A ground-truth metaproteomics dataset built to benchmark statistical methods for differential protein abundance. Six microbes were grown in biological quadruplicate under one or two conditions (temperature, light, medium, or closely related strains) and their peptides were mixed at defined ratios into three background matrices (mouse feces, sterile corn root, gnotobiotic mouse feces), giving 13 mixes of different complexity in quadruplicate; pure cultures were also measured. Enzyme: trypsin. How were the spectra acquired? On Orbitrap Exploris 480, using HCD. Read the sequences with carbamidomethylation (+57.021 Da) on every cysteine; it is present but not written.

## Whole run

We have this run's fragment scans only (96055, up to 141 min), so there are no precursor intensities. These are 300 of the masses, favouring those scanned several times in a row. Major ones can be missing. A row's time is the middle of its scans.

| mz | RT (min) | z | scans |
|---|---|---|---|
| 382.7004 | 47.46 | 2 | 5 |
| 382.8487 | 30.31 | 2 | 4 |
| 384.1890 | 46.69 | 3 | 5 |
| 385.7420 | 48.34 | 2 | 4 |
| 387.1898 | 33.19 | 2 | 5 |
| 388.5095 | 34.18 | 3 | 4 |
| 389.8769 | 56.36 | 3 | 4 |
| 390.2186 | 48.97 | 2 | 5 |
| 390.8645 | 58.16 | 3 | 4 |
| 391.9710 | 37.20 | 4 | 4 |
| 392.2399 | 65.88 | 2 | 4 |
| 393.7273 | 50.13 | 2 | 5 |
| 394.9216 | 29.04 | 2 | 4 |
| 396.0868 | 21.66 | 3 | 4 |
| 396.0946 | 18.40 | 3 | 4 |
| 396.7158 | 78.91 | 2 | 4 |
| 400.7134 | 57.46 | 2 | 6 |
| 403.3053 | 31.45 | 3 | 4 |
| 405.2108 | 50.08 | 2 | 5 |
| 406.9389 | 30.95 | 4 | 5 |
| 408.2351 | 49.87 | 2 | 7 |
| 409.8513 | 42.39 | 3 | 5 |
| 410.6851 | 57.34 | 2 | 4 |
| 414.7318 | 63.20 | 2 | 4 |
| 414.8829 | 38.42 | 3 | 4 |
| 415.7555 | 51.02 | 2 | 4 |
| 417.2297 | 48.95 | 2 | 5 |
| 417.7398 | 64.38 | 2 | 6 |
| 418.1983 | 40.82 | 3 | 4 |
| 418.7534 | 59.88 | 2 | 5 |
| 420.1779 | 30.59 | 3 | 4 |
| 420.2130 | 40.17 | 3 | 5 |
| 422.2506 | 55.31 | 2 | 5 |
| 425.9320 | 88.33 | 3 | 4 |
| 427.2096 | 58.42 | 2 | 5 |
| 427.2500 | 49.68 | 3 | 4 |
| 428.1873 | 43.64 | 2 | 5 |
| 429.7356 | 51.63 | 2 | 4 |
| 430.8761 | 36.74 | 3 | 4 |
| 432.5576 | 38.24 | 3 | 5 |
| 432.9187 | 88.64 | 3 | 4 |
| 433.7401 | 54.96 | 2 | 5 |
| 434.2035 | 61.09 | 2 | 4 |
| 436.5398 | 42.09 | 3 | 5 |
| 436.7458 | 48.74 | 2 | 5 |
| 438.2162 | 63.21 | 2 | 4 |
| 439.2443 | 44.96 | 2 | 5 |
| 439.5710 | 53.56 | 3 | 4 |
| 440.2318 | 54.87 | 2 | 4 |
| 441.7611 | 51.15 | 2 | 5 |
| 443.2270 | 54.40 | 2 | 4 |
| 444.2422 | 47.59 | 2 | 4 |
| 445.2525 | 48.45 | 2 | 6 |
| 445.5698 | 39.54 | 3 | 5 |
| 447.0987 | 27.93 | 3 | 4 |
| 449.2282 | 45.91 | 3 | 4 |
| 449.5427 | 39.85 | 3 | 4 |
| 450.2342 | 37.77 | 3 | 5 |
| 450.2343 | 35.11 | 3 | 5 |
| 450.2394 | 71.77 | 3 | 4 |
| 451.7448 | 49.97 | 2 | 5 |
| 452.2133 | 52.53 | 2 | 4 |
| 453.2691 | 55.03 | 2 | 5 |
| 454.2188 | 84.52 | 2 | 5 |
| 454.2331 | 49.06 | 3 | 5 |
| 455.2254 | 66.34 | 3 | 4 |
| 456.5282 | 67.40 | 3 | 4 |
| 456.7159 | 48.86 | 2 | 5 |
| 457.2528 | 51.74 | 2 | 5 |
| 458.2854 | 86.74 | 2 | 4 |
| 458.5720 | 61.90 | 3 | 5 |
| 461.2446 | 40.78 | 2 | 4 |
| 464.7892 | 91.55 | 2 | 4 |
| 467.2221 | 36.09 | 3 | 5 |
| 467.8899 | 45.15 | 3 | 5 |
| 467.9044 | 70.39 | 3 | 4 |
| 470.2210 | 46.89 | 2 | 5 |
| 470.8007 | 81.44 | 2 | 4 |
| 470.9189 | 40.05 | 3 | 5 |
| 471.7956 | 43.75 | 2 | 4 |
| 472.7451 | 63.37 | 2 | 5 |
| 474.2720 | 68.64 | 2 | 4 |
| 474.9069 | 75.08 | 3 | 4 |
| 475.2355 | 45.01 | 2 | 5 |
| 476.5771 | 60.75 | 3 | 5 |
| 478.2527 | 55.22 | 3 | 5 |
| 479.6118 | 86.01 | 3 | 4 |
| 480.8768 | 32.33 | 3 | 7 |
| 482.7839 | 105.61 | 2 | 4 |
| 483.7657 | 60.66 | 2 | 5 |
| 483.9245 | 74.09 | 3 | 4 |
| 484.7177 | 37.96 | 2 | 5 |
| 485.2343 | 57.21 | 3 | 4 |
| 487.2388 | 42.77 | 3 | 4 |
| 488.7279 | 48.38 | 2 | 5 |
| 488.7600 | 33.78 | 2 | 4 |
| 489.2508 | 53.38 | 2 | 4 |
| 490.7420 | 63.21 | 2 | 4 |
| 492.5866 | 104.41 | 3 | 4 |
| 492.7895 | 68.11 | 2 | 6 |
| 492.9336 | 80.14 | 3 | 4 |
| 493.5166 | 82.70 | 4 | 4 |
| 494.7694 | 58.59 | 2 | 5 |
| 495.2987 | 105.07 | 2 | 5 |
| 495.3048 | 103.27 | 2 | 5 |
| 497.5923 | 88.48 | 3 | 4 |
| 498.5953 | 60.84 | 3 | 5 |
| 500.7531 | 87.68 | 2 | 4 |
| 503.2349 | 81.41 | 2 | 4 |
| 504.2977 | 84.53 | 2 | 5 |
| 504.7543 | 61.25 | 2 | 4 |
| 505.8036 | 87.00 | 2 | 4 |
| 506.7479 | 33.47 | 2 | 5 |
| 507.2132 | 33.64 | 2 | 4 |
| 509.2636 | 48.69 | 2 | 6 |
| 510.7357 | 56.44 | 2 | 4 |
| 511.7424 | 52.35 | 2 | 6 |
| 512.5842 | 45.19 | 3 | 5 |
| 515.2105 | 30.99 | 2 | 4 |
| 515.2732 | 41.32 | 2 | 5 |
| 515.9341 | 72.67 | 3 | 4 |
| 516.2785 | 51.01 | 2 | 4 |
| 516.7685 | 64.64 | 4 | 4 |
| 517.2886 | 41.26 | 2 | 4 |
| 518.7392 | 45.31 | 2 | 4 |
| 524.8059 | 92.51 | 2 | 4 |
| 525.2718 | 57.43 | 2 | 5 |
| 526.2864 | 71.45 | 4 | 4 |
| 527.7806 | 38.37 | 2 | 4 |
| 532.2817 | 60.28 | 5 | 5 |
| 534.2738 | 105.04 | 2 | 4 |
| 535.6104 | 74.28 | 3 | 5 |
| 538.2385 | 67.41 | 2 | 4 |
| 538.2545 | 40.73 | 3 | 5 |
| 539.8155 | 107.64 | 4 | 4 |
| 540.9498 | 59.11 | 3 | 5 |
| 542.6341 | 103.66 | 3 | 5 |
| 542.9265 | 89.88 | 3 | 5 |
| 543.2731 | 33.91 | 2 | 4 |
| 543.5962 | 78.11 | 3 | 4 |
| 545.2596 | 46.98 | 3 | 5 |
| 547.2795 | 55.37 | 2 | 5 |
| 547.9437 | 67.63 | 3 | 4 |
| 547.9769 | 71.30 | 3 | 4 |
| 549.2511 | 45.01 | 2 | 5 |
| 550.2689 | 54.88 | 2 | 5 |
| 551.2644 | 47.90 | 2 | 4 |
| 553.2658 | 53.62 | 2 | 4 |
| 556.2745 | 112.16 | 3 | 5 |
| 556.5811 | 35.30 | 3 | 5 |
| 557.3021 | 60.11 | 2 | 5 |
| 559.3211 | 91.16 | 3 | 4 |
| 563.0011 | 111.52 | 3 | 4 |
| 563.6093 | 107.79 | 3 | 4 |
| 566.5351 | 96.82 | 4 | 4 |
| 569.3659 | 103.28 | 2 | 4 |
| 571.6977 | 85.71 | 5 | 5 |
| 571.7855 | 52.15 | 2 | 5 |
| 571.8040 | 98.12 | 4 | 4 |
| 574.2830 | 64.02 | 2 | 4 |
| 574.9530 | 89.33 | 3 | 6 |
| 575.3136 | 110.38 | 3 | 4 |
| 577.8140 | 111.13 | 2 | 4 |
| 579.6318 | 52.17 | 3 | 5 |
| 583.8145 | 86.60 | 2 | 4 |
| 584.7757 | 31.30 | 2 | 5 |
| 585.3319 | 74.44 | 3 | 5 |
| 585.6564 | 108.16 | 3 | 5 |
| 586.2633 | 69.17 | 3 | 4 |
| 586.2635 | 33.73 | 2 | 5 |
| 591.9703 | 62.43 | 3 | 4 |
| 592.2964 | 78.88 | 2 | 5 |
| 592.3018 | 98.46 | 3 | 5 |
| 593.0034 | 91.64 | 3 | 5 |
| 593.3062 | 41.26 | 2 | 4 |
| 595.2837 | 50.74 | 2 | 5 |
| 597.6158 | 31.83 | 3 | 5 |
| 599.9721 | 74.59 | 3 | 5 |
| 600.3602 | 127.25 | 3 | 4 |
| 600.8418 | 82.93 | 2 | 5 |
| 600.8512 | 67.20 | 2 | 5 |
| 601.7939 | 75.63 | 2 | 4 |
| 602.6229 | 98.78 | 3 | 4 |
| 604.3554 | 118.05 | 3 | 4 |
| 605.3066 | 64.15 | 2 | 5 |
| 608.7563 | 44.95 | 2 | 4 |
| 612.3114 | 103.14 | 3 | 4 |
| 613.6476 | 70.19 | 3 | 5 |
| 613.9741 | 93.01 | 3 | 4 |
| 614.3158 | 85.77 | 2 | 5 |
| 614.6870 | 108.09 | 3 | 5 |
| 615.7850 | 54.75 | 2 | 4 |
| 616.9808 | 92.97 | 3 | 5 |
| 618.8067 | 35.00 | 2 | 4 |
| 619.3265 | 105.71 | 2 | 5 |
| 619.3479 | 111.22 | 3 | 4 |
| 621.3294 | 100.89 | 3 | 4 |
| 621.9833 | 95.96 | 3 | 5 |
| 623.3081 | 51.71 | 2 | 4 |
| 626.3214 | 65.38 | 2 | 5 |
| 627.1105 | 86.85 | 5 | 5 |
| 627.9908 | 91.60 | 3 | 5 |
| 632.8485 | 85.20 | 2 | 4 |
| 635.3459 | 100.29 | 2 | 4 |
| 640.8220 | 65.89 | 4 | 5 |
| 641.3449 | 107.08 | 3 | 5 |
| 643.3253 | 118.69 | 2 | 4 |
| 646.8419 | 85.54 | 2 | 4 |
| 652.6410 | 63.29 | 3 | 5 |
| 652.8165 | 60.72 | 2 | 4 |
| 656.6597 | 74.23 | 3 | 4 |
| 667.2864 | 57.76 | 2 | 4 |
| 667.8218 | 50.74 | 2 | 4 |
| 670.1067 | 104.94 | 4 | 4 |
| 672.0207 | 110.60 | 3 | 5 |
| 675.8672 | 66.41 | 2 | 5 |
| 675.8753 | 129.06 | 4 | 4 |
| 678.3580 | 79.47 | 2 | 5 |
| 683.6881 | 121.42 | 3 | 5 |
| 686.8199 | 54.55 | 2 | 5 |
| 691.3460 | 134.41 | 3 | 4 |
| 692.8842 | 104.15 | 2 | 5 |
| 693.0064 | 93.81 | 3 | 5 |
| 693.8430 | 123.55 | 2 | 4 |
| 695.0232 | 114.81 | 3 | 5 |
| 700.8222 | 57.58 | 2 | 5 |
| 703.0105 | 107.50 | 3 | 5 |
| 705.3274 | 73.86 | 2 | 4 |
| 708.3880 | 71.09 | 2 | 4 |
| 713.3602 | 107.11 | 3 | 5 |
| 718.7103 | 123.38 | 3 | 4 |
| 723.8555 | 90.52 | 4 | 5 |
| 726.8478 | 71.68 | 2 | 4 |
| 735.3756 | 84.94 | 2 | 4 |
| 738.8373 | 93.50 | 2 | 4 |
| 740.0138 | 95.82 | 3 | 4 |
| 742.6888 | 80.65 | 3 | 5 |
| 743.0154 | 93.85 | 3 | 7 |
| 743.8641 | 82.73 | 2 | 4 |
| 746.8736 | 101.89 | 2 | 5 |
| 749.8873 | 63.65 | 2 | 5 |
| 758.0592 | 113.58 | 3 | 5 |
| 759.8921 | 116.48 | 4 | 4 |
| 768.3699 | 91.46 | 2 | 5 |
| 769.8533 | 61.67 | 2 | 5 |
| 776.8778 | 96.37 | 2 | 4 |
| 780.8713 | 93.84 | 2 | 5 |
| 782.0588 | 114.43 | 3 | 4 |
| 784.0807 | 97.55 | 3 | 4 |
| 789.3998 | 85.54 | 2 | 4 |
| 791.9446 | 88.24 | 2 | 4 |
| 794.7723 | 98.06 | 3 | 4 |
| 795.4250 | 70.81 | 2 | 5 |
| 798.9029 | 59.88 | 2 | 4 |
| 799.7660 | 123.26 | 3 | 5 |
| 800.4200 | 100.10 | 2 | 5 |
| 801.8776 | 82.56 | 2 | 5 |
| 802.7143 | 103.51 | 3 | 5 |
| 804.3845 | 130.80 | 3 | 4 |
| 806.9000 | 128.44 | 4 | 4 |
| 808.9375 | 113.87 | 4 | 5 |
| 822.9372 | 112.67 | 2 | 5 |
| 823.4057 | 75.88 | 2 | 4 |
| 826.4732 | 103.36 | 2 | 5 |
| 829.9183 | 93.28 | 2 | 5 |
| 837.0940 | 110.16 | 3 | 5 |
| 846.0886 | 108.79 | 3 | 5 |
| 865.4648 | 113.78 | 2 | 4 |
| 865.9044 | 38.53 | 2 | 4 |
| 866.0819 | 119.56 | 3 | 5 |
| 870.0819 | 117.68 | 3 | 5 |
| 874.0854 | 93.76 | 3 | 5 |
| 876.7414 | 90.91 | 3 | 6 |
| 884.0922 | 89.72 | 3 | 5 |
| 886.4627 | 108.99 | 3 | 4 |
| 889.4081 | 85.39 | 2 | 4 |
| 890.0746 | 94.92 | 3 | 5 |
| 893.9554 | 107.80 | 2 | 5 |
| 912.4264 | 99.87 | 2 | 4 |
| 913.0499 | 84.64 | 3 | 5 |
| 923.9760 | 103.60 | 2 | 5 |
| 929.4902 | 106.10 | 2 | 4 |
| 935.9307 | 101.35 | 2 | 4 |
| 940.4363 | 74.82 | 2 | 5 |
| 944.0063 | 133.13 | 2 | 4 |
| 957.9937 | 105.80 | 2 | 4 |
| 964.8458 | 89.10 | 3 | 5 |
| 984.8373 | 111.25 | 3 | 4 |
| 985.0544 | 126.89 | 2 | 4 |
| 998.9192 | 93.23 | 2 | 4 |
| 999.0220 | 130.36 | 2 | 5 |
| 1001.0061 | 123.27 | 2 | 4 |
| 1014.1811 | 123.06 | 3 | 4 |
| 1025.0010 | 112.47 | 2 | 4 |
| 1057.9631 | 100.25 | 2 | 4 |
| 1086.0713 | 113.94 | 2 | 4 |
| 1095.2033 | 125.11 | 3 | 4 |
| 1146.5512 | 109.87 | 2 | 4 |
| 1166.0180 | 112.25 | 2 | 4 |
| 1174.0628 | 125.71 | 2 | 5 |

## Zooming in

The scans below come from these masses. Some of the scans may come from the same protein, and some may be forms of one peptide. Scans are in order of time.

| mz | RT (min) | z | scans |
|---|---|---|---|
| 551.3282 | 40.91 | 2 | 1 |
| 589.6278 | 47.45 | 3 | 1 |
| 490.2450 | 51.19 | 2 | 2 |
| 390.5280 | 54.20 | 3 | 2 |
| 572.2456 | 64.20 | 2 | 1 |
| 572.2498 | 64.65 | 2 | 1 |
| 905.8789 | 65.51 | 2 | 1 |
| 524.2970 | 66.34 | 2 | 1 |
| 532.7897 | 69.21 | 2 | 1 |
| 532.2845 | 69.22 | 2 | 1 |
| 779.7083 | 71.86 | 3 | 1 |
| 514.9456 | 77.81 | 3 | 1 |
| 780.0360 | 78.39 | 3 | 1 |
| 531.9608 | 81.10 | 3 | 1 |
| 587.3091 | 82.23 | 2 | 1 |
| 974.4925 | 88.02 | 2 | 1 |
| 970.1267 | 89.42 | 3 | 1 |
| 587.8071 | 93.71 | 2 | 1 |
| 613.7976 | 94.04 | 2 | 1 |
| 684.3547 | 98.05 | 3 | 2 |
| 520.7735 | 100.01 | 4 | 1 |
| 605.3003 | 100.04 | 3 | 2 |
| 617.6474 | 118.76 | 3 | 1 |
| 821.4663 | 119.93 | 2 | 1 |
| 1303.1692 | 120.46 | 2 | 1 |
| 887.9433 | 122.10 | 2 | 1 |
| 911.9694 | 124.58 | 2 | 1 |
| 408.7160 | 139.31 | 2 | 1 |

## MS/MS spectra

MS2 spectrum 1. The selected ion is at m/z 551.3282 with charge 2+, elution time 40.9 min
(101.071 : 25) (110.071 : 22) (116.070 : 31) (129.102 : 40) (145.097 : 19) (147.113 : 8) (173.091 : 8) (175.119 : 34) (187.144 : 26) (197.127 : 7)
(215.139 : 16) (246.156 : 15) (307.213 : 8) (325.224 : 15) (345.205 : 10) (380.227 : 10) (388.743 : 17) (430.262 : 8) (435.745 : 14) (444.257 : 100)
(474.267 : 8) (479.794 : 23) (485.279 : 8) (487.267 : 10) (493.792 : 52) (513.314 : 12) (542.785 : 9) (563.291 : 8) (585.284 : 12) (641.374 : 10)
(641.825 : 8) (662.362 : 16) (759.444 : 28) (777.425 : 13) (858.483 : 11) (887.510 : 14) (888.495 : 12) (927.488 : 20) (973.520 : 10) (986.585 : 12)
Ions assigned:
ion	m/z
y1	116.070
y2	215.139
y7	777.425
b3	325.224
b7	759.444
b7²⁺	380.227
b8	887.510
b8²⁺	444.257
b9	986.585
b9²⁺	493.792
y2-H2O	197.127
y5-H2O	563.291
y6-H2O	662.362
y8-H2O	858.483
b3-H2O	307.213
b8-NH3²⁺	435.745
b9-NH3²⁺	485.279
imm(Q)	101.071
imm(H)	110.071
Top candidate: KPVPVTHQVP (90%)
Protein: Formate dehydrogenase (RL4389, Q1MB09, Rhizobium johnstonii)

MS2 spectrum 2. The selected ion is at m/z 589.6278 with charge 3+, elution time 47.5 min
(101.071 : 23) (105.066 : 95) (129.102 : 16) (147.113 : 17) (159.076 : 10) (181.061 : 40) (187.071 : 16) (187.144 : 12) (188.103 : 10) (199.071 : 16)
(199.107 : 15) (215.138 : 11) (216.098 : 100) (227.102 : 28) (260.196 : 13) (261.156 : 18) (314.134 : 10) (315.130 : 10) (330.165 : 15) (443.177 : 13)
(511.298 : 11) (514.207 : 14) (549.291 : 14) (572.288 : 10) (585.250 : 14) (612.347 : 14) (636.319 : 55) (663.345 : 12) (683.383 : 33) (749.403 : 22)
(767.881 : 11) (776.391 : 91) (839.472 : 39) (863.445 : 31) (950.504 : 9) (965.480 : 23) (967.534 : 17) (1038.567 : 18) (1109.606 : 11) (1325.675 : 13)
Ions assigned:
ion	m/z
y1	147.113
y2	261.156
y4	511.298
y5	612.347
y6	683.383
y8	839.472
y9	967.534
y10	1038.567
y11	1109.606
y13	1325.675
y13²⁺	663.345
y15²⁺	776.391
b2	216.098
y1-H2O	129.102
y9-NH3	950.504
y15-NH3²⁺	767.881
b2-NH3	199.071
a2	188.103
int. PE-CO	199.107
int. PE	227.102
int. PES	314.134
int. PESE	443.177
int. PESEAA	585.250
imm(Q)	101.071
Top candidate: SQPESEAAQGVATHINK (99%)
Protein: Formate dehydrogenase (RL4389, Q1MB09, Rhizobium johnstonii)
Likely interfering peptide: ADQNLSSSLDK (2+, m/z 589.29): b2 187.071, b3 315.130, y5 549.291, y6 636.319, y7 749.403, y8 863.445

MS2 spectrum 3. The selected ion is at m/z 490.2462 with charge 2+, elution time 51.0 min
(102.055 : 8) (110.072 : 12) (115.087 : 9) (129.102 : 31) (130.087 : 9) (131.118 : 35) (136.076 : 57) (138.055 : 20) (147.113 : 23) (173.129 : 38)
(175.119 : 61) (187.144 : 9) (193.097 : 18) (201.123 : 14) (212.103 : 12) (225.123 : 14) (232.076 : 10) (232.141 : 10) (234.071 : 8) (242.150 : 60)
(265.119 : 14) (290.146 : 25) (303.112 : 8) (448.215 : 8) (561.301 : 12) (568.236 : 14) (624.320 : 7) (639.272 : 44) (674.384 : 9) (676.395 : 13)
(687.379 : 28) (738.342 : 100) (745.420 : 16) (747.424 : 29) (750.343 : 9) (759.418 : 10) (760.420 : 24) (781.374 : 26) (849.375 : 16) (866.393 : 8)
Ions assigned:
ion	m/z
y1	175.119
y2	290.146
y4	568.236
y5	639.272
y6	738.342
y7	866.393
b2	242.150
y7-NH3	849.375
b2-NH3	225.123
imm(Y)	136.076
Top candidate: LQVAYDDR (99%)
Protein: Transmembrane protein (RL0805, Q1ML55, Rhizobium johnstonii)
Likely interfering peptide: ACALITDGR (2+, m/z 488.75): b2 232.076, y2 232.141, b3 303.112, y4 448.215, y5 561.301, y6 674.384, y7 745.420

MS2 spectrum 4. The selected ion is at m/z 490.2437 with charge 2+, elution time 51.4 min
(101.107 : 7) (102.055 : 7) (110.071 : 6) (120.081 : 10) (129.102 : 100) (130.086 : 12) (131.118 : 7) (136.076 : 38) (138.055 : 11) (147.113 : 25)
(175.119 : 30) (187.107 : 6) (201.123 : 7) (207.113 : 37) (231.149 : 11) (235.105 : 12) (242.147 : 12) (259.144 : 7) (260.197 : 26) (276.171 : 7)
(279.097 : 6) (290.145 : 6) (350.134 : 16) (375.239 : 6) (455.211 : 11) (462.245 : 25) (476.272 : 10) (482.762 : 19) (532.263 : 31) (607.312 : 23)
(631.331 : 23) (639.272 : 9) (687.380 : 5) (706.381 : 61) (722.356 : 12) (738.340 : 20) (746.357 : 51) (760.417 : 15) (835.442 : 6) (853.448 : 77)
The same precursor as scan 3 and at about the same time. The peaks in common include scan 3's b2, y1, y2, y5 and y6.
Ions assigned:
ion	m/z
y1	175.119
y2	290.145
y5	639.272
y6	738.340
b2	242.147
imm(Y)	136.076
Top candidate: LQVAYDDR (90%)
Protein: Transmembrane protein (RL0805, Q1ML55, Rhizobium johnstonii)

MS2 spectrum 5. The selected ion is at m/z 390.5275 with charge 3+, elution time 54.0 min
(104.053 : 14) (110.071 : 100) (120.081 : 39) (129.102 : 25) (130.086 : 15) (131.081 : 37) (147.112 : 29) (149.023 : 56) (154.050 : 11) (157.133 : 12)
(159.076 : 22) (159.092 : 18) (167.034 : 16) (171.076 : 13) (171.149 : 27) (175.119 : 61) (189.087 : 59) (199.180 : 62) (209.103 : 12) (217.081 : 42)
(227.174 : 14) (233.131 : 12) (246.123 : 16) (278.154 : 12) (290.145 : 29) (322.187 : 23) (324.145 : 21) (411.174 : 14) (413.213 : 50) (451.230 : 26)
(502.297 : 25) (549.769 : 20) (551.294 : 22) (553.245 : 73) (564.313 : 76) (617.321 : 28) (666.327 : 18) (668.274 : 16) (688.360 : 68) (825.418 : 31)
Ions assigned:
ion	m/z
y1	175.119
y2	290.145
y4	502.297
y5	617.321
y6	688.360
y7	825.418
y7²⁺	413.213
y9²⁺	549.769
b2	159.076
b5	553.245
b6	668.274
a2	131.081
int. HA	209.103
int. WH	324.145
int. SWH	411.174
imm(H)	110.071
imm(W)	159.092
Top candidate: ASWHADIVDR (99%)
Protein: 6,7-dimethyl-8-ribityllumazine synthase (ribH2, Q1MEI6, Rhizobium johnstonii)

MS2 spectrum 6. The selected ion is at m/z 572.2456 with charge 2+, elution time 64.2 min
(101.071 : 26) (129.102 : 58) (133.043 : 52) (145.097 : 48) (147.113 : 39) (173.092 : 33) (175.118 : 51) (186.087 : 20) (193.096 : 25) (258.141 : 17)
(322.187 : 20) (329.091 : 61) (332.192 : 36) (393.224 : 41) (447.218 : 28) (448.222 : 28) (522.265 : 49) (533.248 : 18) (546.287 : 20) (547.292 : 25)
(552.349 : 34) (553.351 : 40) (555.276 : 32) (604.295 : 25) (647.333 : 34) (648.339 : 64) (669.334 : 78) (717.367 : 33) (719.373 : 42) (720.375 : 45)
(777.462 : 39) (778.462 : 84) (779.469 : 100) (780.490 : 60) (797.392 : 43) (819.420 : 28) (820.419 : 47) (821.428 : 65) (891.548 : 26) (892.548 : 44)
Ions assigned:
ion	m/z
y1	175.118
y2	322.187
y3	393.224
y4	522.265
y5	669.334
y6	797.392
b3-H2O	329.091
imm(Q)	101.071
imm(C(cam))	133.043
Top candidate: EGCQFEAFR (99%)
Protein: Transmembrane protein (RL0805, Q1ML55, Rhizobium johnstonii)

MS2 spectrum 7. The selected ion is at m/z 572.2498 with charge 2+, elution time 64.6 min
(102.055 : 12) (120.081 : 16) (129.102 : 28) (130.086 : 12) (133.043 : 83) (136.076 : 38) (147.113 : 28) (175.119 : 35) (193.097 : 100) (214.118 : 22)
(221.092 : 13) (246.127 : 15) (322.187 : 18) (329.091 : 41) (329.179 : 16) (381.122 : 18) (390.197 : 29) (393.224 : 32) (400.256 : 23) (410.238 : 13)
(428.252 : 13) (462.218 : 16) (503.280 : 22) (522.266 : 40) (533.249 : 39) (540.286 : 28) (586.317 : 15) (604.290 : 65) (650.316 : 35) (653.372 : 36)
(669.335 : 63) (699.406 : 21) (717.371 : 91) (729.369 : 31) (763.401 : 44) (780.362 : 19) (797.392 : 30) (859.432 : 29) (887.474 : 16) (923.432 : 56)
The same precursor as scan 6 and at about the same time. Recurring here: that scan's y1, y2, y3, y4, y5 and y6.
Ions assigned:
ion	m/z
y1	175.119
y2	322.187
y3	393.224
y4	522.266
y5	669.335
y6	797.392
y6-NH3	780.362
y6-H2O²⁺	390.197
b3-H2O	329.091
a1	102.055
imm(F)	120.081
imm(C(cam))	133.043
Top candidate: EGCQFEAFR (99%)
Protein: Transmembrane protein (RL0805, Q1ML55, Rhizobium johnstonii)
Likely interfering peptide: GYCLM[Oxidation]IGGEK (2+, m/z 572.26): y1 147.113, b2 221.092, b3 381.122, y5 503.280, y6 650.316, y7 763.401, y8 923.432

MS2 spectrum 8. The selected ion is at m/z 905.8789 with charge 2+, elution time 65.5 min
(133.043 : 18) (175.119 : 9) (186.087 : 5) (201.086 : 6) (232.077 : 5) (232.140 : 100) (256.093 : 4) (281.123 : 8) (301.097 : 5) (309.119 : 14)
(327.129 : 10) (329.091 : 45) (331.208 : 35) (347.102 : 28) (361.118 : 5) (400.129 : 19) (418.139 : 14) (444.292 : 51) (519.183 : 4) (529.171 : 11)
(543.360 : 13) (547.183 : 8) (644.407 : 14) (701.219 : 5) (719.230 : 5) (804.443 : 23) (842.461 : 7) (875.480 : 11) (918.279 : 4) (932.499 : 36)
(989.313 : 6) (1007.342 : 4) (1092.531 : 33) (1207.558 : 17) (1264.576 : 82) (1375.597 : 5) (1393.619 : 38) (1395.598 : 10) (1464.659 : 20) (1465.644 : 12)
Ions assigned:
ion	m/z
y1	175.119
y2	232.140
y3	331.208
y4	444.292
y5	543.360
y6	644.407
y7	804.443
y8	875.480
y9	932.499
y10	1092.531
y11	1207.558
y12	1264.576
y13	1393.619
y14	1464.659
b3	347.102
b4	418.139
b5	547.183
b7	719.230
y13-H2O	1375.597
b3-H2O	329.091
b4-H2O	400.129
b5-H2O	529.171
b7-H2O	701.219
b9-H2O	918.279
b10-H2O	989.313
a5	519.183
int. AE	201.086
int. CA	232.077
int. CAE	361.118
imm(C(cam))	133.043
Top candidate: EGCAEGDCGACTVLVGR (99%)
Protein: Xanthine dehydrogenase (xdhA, Q1MDB9, Rhizobium johnstonii)

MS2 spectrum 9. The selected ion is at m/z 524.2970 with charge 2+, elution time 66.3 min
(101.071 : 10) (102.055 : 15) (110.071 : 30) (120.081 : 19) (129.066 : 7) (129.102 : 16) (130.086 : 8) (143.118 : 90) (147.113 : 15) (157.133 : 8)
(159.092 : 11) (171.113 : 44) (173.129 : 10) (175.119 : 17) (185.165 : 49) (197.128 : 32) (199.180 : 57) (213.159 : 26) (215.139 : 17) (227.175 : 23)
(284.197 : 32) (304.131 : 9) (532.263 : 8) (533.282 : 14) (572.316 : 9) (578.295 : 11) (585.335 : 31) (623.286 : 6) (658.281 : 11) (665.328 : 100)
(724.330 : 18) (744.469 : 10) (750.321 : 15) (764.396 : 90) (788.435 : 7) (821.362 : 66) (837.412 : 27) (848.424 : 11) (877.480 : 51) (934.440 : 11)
Ions assigned:
ion	m/z
y1	147.113
y5	578.295
y6	665.328
y7	764.396
y8	877.480
b2	171.113
b3	284.197
y1-H2O	129.102
y1-NH3	130.086
a2	143.118
int. IV-CO	185.165
int. II-CO	199.180
int. IV	213.159
int. II	227.175
Top candidate: GIIVSCSALK (99%)
Protein: Gluconokinase (idnK1, Q1ML76, Rhizobium johnstonii)

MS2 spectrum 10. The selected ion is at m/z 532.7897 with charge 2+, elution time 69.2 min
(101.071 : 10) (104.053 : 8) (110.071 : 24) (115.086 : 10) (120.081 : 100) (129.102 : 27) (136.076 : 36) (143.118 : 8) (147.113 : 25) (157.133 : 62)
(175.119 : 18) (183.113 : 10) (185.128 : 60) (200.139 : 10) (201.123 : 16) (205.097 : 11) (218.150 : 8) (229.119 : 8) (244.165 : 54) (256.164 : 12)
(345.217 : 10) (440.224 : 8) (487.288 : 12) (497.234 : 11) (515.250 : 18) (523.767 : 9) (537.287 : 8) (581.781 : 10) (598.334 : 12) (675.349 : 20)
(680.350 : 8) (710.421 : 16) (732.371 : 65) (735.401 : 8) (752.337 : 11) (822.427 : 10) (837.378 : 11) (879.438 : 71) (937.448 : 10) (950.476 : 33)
Ions assigned:
ion	m/z
y1	147.113
y2	244.165
y3	345.217
y5	487.288
y7	675.349
y8	732.371
y9	879.438
y9²⁺	440.224
y10	950.476
b2	185.128
y1-H2O	129.102
a2	157.133
precursor-NH3²⁺	523.767
int. FG	205.097
imm(M)	104.053
imm(F)	120.081
Top candidate: IAFGGMAATPK picked at isotope +1 (90%)
Protein: Xanthine dehydrogenase (xdhA, Q1MDB9, Rhizobium johnstonii)

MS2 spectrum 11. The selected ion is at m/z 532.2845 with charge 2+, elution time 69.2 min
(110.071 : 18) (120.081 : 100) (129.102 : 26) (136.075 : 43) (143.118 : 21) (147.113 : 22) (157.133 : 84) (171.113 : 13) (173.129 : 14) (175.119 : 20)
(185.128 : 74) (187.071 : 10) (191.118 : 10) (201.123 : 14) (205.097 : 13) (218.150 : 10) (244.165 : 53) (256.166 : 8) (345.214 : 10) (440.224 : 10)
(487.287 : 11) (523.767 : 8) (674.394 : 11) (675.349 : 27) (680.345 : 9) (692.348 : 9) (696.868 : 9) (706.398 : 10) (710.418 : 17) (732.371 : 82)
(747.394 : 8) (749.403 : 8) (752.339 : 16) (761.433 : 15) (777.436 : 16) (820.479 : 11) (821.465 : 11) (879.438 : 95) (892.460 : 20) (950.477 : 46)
Ions assigned:
ion	m/z
y1	147.113
y2	244.165
y3	345.214
y5	487.287
y7	675.349
y8	732.371
y9	879.438
y9²⁺	440.224
y10	950.477
b2	185.128
y1-H2O	129.102
a2	157.133
precursor-NH3²⁺	523.767
int. FG	205.097
imm(F)	120.081
Top candidate: IAFGGMAATPK (99%)
Protein: Xanthine dehydrogenase (xdhA, Q1MDB9, Rhizobium johnstonii)

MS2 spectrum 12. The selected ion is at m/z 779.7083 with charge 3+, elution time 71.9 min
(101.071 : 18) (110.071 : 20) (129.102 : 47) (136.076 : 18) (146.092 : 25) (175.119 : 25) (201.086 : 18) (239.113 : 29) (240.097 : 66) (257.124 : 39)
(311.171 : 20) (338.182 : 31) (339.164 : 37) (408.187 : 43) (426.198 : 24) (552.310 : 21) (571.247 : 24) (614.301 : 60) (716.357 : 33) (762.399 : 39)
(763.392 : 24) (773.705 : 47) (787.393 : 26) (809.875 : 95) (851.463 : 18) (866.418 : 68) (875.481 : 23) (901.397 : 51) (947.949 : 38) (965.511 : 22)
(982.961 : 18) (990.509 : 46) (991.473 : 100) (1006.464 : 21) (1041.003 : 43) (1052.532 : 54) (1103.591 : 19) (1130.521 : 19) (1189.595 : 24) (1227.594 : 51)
Ions assigned:
ion	m/z
y1	175.119
y2	338.182
y7	851.463
y8	965.511
y9	1052.532
y10	1189.595
y14²⁺	809.875
y15²⁺	866.418
y16²⁺	947.949
y17²⁺	991.473
y18²⁺	1041.003
b2	257.124
y17-NH3²⁺	982.961
b2-H2O	239.113
b2-NH3	240.097
b3-NH3	339.164
b4-NH3	426.198
b10-H2O	1130.521
a1	101.071
precursor-H2O³⁺	773.705
imm(H)	110.071
imm(Y)	136.076
Top candidate: QQVSYLGENEHSNGETLIYR (99%)
Protein: Transmembrane protein (RL0805, Q1ML55, Rhizobium johnstonii)

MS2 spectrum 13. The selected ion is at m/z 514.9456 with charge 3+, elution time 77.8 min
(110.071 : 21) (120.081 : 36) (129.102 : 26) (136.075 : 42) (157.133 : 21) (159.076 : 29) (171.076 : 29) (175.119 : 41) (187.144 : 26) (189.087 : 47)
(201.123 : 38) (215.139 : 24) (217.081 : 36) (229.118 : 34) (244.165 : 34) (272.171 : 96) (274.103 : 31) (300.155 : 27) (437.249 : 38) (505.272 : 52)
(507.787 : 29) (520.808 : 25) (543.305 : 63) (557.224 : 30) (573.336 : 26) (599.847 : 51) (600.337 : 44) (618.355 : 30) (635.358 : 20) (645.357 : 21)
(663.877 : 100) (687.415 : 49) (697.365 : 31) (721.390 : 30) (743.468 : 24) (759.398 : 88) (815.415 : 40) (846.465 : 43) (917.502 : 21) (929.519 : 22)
Ions assigned:
ion	m/z
y1	175.119
y9²⁺	507.787
y10²⁺	543.305
y11²⁺	599.847
y13²⁺	663.877
y14²⁺	721.390
b2	217.081
b3	274.103
a2	189.087
Top candidate: TDGALAGVGLLDRER (99%)
Protein: Transmembrane permease protein (RL4388, Q1MB10, Rhizobium johnstonii)
Likely interfering peptide: IADLLGVSSR (2+, m/z 515.80): b3 300.155, y5 505.272, y6 618.355, y8 846.465, y9 917.502

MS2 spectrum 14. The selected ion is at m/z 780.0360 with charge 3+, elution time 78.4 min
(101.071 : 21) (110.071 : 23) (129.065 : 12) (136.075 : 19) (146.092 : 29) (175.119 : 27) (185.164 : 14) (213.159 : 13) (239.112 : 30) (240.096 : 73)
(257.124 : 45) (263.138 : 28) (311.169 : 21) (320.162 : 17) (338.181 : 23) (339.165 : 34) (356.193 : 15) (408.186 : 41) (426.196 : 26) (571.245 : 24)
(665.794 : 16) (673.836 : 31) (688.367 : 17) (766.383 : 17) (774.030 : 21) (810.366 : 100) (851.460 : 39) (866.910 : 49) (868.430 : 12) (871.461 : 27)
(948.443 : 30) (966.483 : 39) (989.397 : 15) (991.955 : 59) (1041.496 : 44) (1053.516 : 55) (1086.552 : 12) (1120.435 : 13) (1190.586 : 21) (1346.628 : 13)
Against scan 12, the neutral mass is about 0.98 Da heavier. The peaks in common include that scan's b2, y1, y2 and y7. Shifted by that mass, divided by the ion's charge: that scan's y8 to 966.483, y9 to 1053.516, y10 to 1190.586, y14²⁺ to 810.366, y15²⁺ to 866.910.
Ions assigned:
ion	m/z
y1	175.119
y2	338.181
y7	851.460
y8	966.483
y9	1053.516
y10	1190.586
y14²⁺	810.366
y15²⁺	866.910
y16²⁺	948.443
y17²⁺	991.955
y18²⁺	1041.496
b2	257.124
b3	356.193
b2-H2O	239.112
b2-NH3	240.096
b3-NH3	339.165
b4-NH3	426.196
a1	101.071
precursor-H2O³⁺	774.030
imm(H)	110.071
imm(Y)	136.075
Top candidate: QQVSYLGENEHSN[Deamidated]GETLIYR (99%)
Protein: Transmembrane protein (RL0805, Q1ML55, Rhizobium johnstonii)

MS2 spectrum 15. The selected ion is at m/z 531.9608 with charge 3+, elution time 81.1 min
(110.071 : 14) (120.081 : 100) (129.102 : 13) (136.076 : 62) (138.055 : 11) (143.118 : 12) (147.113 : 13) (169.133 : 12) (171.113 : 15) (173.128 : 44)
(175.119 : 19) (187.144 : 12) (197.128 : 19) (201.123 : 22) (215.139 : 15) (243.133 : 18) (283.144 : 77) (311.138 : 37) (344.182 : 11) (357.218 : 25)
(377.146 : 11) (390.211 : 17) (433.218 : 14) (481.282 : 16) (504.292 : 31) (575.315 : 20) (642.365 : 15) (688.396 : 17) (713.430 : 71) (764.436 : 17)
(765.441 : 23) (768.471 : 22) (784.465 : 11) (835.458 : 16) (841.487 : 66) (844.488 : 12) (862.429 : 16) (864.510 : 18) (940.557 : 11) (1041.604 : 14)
Ions assigned:
ion	m/z
y1	175.119
y6	713.430
y6²⁺	357.218
y7	784.465
y8	841.487
y9	940.557
y10	1041.604
y12²⁺	642.365
b2	311.138
a2	283.144
int. TV-CO	173.128
int. TV	201.123
int. LE-CO	215.139
int. LE	243.133
int. LET	344.182
imm(F)	120.081
imm(Y)	136.076
Top candidate: FYLETVGAPAELKR (99%)
Protein: Xanthine dehydrogenase (xdhA, Q1MDB9, Rhizobium johnstonii)

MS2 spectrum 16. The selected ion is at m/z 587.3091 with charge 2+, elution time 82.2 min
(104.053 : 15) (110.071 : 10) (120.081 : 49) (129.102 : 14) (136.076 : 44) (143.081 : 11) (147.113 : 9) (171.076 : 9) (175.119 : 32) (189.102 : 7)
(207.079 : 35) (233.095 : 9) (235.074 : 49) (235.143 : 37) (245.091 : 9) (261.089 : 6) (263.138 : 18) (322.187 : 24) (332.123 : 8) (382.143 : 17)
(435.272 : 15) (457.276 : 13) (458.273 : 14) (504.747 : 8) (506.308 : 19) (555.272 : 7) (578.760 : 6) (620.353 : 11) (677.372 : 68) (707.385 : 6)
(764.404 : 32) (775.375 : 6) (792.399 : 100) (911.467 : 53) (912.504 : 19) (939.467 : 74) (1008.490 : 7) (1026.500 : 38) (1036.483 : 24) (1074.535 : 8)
Ions assigned:
ion	m/z
y1	175.119
y2	322.187
y6	707.385
y7	764.404
y8	911.467
y9	1074.535
b2	263.138
a2	235.143
imm(F)	120.081
imm(Y)	136.076
Top candidate: VYFGNTVAFR (99%)
Protein: Transmembrane protein (RL0805, Q1ML55, Rhizobium johnstonii)

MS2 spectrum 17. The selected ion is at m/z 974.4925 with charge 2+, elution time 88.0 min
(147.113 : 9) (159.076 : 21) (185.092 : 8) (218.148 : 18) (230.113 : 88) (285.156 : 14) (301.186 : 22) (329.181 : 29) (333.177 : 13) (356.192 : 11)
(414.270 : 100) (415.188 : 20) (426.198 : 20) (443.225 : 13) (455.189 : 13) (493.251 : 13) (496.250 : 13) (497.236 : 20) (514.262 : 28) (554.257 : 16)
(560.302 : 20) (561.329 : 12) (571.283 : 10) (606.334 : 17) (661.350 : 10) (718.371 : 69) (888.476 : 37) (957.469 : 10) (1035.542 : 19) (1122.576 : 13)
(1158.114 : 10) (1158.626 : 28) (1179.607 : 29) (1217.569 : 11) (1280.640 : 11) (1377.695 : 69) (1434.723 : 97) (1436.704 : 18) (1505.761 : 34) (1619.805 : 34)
Ions assigned:
ion	m/z
y1	147.113
y2	218.148
y3	333.177
y6	560.302
y7	661.350
y8	718.371
y10	888.476
y11	1035.542
y12	1122.576
y13	1179.607
y14	1280.640
y15	1377.695
y16	1434.723
y17	1505.761
y18	1619.805
b2	159.076
b3	230.113
b4	329.181
b5	443.225
b6	514.262
b7	571.283
b5-NH3	426.198
b6-H2O	496.250
b6-NH3	497.236
b7-NH3	554.257
a4	301.186
int. AVN	285.156
int. AAVN	356.192
Top candidate: SAAVNAGPTGSFGIGTGGLDAK (99%)
Protein: Transmembrane permease protein (RL4388, Q1MB10, Rhizobium johnstonii)

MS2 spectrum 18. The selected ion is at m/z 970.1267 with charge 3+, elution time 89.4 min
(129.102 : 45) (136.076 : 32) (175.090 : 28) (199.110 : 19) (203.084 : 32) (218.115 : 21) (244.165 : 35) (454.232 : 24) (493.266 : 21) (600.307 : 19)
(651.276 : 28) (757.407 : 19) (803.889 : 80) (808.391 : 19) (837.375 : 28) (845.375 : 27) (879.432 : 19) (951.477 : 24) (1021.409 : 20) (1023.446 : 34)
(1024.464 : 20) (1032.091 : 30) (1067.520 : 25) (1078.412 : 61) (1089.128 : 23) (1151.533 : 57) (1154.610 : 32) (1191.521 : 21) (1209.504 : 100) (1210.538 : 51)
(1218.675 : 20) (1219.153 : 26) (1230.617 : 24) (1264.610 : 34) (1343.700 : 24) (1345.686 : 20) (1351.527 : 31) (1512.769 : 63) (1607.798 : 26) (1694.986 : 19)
Ions assigned: none
Top candidate: not identified

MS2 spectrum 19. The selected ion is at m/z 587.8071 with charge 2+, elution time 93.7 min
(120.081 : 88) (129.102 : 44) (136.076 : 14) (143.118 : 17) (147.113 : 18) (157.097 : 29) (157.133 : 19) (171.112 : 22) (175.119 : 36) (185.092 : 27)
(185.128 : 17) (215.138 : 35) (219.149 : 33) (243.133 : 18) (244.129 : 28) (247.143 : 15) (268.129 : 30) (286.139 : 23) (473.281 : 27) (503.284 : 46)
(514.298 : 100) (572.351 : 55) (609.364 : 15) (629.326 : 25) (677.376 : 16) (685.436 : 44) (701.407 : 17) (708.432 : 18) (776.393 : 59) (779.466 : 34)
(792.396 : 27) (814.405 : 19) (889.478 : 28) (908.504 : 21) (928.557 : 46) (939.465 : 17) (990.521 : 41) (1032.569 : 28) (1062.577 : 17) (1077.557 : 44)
Ions assigned:
ion	m/z
y1	175.119
y4	514.298
y5	629.326
y6	776.393
y7	889.478
y8	990.521
y9	1077.557
b2	185.092
b3	286.139
b3-H2O	268.129
a2	157.097
int. TL	215.138
int. LE	243.133
imm(F)	120.081
Top candidate: PSTLFDPLER (99%)
Protein: Xanthine dehydrogenase (xdhA, Q1MDB9, Rhizobium johnstonii)

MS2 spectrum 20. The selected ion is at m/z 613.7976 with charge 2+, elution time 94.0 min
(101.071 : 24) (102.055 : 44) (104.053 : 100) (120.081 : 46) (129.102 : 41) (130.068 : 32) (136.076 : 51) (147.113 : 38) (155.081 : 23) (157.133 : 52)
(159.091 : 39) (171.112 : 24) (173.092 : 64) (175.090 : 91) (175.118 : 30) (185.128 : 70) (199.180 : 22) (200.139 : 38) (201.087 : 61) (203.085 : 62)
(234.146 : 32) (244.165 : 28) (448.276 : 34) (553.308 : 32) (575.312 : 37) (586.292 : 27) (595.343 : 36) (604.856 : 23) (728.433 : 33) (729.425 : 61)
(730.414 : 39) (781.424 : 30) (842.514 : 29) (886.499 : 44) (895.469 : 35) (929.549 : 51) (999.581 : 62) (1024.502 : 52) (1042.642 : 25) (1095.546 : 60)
Ions assigned:
ion	m/z
y1	147.113
y2	234.146
y4	448.276
y5	595.343
y6	781.424
y7	895.469
y8	1024.502
y9	1095.546
b2	203.085
y1-H2O	129.102
a2	175.090
imm(E)	102.055
imm(M)	104.053
imm(F)	120.081
imm(W)	159.091
Top candidate: MAENWFTLSK (99%)
Protein: Transmembrane protein (RL0805, Q1ML55, Rhizobium johnstonii)

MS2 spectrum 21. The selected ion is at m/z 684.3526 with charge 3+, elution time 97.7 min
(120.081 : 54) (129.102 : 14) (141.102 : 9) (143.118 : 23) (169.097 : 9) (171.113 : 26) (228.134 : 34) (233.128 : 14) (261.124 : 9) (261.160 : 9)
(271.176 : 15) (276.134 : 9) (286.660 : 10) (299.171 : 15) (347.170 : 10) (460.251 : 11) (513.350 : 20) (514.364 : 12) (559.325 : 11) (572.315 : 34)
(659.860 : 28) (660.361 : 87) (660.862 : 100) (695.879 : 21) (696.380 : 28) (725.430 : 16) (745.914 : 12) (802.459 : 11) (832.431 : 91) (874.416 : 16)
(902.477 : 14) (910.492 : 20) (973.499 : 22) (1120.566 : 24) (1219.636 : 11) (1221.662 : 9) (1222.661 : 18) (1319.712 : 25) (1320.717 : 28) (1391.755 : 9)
Ions assigned:
ion	m/z
y6	572.315
y6²⁺	286.660
y8	832.431
b9	973.499
b10	1120.566
b11	1219.636
imm(F)	120.081
Top candidate: KPGEFVESVFVPYPAAASR (90%)
Protein: Xanthine dehydrogenase (xdhA, Q1MDB9, Rhizobium johnstonii)
Likely interfering peptide: VAGAFLVAPPDVANPDIRPK (3+, m/z 683.05): b2 171.113, b3 228.134, b4 299.171, y4 513.350, b6 559.325, y6 725.430, y11 1221.662

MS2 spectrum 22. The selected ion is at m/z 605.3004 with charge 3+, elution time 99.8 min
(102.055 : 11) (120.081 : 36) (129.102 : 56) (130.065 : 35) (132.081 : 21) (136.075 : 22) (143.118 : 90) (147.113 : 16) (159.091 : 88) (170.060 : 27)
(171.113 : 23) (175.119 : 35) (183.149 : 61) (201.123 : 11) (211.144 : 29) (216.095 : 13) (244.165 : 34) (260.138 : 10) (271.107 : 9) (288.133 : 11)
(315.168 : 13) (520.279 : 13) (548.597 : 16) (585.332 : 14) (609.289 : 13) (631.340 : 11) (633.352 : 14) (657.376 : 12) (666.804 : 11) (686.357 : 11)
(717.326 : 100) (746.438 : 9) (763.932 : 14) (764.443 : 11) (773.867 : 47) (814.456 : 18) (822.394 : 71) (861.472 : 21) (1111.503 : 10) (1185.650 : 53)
Ions assigned:
ion	m/z
y1	175.119
y5	686.357
y9²⁺	609.289
y10²⁺	666.804
y11²⁺	717.326
y12²⁺	773.867
y13²⁺	822.394
y13³⁺	548.597
b2	171.113
b10-NH3	1111.503
a2	143.118
int. IP-CO	183.149
int. IP	211.144
imm(E)	102.055
imm(W)	159.091
Top candidate: GIPLTDEDRMPWLDR (99%)
Protein: Gluconokinase (idnK1, Q1ML76, Rhizobium johnstonii)
Likely interfering peptide: WTNVKPQVDLIEFPK (3+, m/z 605.33): y1 147.113, y2 244.165, b2 288.133, y4 520.279, y6 746.438, y7 861.472, y10 1185.650

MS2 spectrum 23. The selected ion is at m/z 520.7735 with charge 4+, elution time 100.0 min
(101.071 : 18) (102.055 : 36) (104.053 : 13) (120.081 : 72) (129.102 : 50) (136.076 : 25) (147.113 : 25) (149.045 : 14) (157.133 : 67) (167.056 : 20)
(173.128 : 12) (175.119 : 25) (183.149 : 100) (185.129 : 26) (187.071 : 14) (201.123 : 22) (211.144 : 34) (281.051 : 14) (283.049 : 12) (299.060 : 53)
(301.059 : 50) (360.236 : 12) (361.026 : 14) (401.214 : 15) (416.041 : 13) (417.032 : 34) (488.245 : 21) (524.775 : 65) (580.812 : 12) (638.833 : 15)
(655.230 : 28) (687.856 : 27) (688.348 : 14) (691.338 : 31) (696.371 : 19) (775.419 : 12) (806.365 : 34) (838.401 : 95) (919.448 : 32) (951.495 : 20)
Ions assigned:
ion	m/z
y1	175.119
y3	360.236
y6	691.338
y7	838.401
y8	951.495
y9²⁺	524.775
b7	806.365
b8	919.448
imm(Q)	101.071
imm(E)	102.055
imm(F)	120.081
Top candidate: TKDGFEQLLPIFSEDGKR (90%)
Protein: Transmembrane protein (RL0805, Q1ML55, Rhizobium johnstonii)

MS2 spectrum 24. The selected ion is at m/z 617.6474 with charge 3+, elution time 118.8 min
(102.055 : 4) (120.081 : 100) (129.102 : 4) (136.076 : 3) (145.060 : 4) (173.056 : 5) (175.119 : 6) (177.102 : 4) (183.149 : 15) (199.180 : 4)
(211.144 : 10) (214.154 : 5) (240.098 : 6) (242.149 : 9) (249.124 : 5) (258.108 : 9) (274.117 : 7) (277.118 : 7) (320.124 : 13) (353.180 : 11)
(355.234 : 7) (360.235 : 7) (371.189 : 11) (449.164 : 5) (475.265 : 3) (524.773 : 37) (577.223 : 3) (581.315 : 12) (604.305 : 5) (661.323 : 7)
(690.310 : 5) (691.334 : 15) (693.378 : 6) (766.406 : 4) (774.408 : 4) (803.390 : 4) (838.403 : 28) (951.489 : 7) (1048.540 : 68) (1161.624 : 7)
Against scan 23, this peptide measures about 229.14 Da lighter. Shared peaks include scan 23's y1, y3, y6, y7, y8 and y9²⁺. Shifted by that mass: that scan's b7 to 577.223 (b5 here), b8 to 690.310 (b6 here).
Ions assigned:
ion	m/z
y1	175.119
y3	360.235
y4	475.265
y5	604.305
y6	691.334
y7	838.403
y8	951.489
y9	1048.540
y9²⁺	524.773
y10	1161.624
y10²⁺	581.315
y13²⁺	766.406
b2	173.056
b3	320.124
b4	449.164
b5	577.223
b6	690.310
b7	803.390
y12-NH3²⁺	693.378
a2	145.060
int. LP-CO	183.149
int. LP	211.144
int. QL-CO	214.154
int. EQ-H2O	240.098
int. QL	242.149
int. FE-CO	249.124
int. EQ	258.108
int. FE	277.118
int. EQL-H2O	353.180
int. QLL	355.234
int. EQL	371.189
imm(E)	102.055
imm(F)	120.081
Top candidate: DGFEQLLPIFSEDGKR (99%)
Protein: Transmembrane protein (RL0805, Q1ML55, Rhizobium johnstonii)

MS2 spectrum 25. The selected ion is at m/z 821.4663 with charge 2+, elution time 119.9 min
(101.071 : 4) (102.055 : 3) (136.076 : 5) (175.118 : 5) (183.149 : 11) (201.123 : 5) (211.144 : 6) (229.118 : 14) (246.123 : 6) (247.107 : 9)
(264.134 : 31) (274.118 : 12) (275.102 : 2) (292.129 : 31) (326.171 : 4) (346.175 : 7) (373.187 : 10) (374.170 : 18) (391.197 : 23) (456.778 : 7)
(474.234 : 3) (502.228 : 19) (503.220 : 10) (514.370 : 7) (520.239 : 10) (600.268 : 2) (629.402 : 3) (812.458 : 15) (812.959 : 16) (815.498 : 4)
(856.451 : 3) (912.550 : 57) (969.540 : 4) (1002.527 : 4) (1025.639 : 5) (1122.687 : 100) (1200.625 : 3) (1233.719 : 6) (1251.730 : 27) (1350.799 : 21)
Ions assigned:
ion	m/z
y1	175.118
y4	514.370
y5	629.402
y7	815.498
y8	912.550
y8²⁺	456.778
y9	1025.639
y10	1122.687
y11	1251.730
y12	1350.799
b2	292.129
b3	391.197
b4	520.239
y11-H2O	1233.719
b2-H2O	274.118
b2-NH3	275.102
b3-H2O	373.187
b3-NH3	374.170
b4-H2O	502.228
b5-NH3	600.268
a1	101.071
a2	264.134
precursor-H2O²⁺	812.458
int. PL-CO	183.149
int. VE-CO	201.123
int. PL	211.144
int. VE	229.118
int. VEP	326.171
imm(E)	102.055
imm(Y)	136.076
precursor-H2O²⁺ isotope	812.959
Top candidate: QYVEPLPSVDLLLR (99%)
Protein: Transmembrane protein (RL0805, Q1ML55, Rhizobium johnstonii)

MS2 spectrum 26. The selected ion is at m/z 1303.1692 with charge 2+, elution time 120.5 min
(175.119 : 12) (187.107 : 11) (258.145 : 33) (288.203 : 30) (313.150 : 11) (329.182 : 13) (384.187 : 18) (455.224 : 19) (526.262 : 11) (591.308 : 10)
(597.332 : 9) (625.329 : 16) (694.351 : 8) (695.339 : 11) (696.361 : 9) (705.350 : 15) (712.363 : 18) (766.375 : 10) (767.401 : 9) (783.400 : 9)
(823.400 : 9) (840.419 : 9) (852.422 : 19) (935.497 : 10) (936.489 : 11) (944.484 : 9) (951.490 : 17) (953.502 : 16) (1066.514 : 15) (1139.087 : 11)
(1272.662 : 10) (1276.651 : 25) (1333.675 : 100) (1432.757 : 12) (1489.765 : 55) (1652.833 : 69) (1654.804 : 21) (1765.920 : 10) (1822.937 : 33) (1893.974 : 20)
Ions assigned:
ion	m/z
y1	175.119
y2	288.203
y5	591.308
y6	705.350
y7	852.422
y8	951.490
y9	1066.514
y11	1276.651
y12	1333.675
y13	1432.757
y14	1489.765
y15	1652.833
y16	1765.920
y17	1822.937
y18	1893.974
y22²⁺	1139.087
b2	187.107
b3	258.145
b4	329.182
b8	712.363
b9	783.400
b10	840.419
b11	953.502
b14	1272.662
b8-H2O	694.351
b8-NH3	695.339
b9-NH3	766.375
b10-NH3	823.400
b11-H2O	935.497
b11-NH3	936.489
int. PTN	313.150
int. APTN	384.187
int. PTNAA	455.224
Top candidate: SVAAPTNAAGIYGVGPIDVFNSTDLR (99%)
Protein: Transmembrane protein (RL0805, Q1ML55, Rhizobium johnstonii)

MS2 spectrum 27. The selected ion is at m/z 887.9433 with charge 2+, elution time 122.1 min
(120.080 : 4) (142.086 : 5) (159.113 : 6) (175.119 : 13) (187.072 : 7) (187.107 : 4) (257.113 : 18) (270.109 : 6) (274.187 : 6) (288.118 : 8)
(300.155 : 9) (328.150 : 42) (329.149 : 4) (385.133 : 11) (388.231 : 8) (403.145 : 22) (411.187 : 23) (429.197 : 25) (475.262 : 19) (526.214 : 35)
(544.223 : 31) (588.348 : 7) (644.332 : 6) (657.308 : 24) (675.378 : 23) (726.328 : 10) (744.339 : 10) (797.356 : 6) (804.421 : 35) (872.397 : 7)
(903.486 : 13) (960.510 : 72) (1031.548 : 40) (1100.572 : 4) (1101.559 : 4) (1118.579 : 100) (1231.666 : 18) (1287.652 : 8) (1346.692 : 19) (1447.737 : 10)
Ions assigned:
ion	m/z
y1	175.119
y2	274.187
y3	388.231
y4	475.262
y5	588.348
y6	675.378
y7	804.421
y8	903.486
y9	960.510
y10	1031.548
y11	1118.579
y12	1231.666
y13	1346.692
y14	1447.737
b1	142.086
b2	257.113
b3	328.150
b4	429.197
b5	544.223
b6	657.308
b7	744.339
b9	872.397
y11-H2O	1100.572
y11-NH3	1101.559
b4-H2O	411.187
b5-H2O	526.214
b7-H2O	726.328
a3	300.155
int. DA	187.072
int. DAT-H2O	270.109
int. DAT	288.118
int. DATD	403.145
Top candidate: [Acetyl]-VDATDISAGVESLSNVR (99%)
Protein: Transmembrane protein (RL0805, Q1ML55, Rhizobium johnstonii)

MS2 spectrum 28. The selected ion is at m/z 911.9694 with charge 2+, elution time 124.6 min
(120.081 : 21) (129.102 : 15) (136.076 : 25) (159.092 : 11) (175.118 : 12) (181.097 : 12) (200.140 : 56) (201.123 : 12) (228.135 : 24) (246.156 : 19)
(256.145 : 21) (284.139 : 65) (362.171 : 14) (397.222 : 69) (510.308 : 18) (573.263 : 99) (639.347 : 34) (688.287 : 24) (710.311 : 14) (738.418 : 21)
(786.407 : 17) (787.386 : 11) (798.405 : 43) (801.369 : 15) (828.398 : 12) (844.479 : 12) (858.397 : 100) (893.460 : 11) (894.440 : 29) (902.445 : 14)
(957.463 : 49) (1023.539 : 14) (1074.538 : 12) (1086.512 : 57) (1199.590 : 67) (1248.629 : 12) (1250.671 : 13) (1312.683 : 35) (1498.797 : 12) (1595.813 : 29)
Ions assigned:
ion	m/z
y1	175.118
y2	246.156
y5	573.263
y6	688.287
y7	801.369
y8	858.397
y9	957.463
y10	1086.512
y11	1199.590
y12	1312.683
y14	1595.813
y14²⁺	798.405
b2	228.135
b11	1250.671
a2	200.140
int. PW-CO	256.145
int. PW	284.139
int. IPW	397.222
int. IPWL	510.308
int. PWLIE	639.347
int. PWLIEV	738.418
imm(W)	159.092
Top candidate: NIPWLIEVGIDPDDAR (99%)
Protein: Transmembrane protein (RL0805, Q1ML55, Rhizobium johnstonii)

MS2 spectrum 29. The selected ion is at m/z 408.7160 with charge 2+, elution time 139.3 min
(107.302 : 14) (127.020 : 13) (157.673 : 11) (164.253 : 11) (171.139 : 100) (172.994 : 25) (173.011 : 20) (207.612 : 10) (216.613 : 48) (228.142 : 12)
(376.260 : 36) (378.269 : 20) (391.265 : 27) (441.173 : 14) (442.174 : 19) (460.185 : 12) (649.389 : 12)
Ions assigned: none
Top candidate: unidentified

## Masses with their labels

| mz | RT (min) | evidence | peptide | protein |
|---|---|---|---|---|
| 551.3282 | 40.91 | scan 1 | KPVPVTHQVP | Formate dehydrogenase (Q1MB09) |
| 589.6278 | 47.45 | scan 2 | SQPESEAAQGVATHINK | Formate dehydrogenase (Q1MB09) |
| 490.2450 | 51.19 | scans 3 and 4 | LQVAYDDR | Transmembrane protein (Q1ML55) |
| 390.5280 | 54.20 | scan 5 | ASWHADIVDR | ribH2 |
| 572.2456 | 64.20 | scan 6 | EGCQFEAFR | Transmembrane protein (Q1ML55) |
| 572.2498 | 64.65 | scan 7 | EGCQFEAFR | Transmembrane protein (Q1ML55) |
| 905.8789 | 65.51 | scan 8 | EGCAEGDCGACTVLVGR | xdhA |
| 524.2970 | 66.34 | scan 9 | GIIVSCSALK | idnK1 |
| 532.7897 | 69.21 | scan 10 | IAFGGMAATPK picked at isotope +1 | xdhA |
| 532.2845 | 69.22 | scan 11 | IAFGGMAATPK | xdhA |
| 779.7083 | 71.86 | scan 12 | QQVSYLGENEHSNGETLIYR | Transmembrane protein (Q1ML55) |
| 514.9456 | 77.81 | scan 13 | TDGALAGVGLLDRER | Transmembrane permease protein (Q1MB10) |
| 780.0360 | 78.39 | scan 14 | QQVSYLGENEHSN[Deamidated]GETLIYR | Transmembrane protein (Q1ML55) |
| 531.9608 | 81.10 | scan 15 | FYLETVGAPAELKR | xdhA |
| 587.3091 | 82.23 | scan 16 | VYFGNTVAFR | Transmembrane protein (Q1ML55) |
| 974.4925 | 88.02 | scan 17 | SAAVNAGPTGSFGIGTGGLDAK | Transmembrane permease protein (Q1MB10) |
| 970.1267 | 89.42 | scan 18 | unassigned | - |
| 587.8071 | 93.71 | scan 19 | PSTLFDPLER | xdhA |
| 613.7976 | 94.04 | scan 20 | MAENWFTLSK | Transmembrane protein (Q1ML55) |
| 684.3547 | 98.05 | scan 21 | KPGEFVESVFVPYPAAASR | xdhA |
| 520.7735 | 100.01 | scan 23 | TKDGFEQLLPIFSEDGKR | Transmembrane protein (Q1ML55) |
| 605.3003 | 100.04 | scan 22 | GIPLTDEDRMPWLDR | idnK1 |
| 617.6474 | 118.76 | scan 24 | DGFEQLLPIFSEDGKR | Transmembrane protein (Q1ML55) |
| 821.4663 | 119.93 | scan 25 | QYVEPLPSVDLLLR | Transmembrane protein (Q1ML55) |
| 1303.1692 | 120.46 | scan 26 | SVAAPTNAAGIYGVGPIDVFNSTDLR | Transmembrane protein (Q1ML55) |
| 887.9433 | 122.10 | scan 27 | [Acetyl]-VDATDISAGVESLSNVR | Transmembrane protein (Q1ML55) |
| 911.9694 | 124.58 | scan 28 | NIPWLIEVGIDPDDAR | Transmembrane protein (Q1ML55) |
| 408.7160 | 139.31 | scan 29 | unassigned | - |

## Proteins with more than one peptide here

- Scans 1 and 2: 2 peptides of Formate dehydrogenase (RL4389, Q1MB09, Rhizobium johnstonii). These scans cover residues 22-38 and 72-81 of its 81 residues.
- Scans 3, 4, 6, 7, 12, 14, 16, 20, 23, 24, 25, 26, 27 and 28: 11 peptides of Transmembrane protein (RL0805, Q1ML55, Rhizobium johnstonii). These scans cover residues 4-20, 368-375, 403-418, 546-581, 583-600, 609-618 and 625-667 of its 683 residues.
- Scans 8, 10, 11, 15, 19 and 21: 5 peptides of Xanthine dehydrogenase (xdhA, Q1MDB9, Rhizobium johnstonii). These scans cover residues 40-56, 165-174, 352-370, 406-416 and 470-483 of its 488 residues.
- Scans 9 and 22: 2 peptides of Gluconokinase (idnK1, Q1ML76, Rhizobium johnstonii). These scans cover residues 54-68 and 82-91 of its 178 residues.
- Scans 13 and 17: 2 peptides of Transmembrane permease protein (RL4388, Q1MB10, Rhizobium johnstonii). These scans cover residues 8-22 and 503-524 of its 552 residues.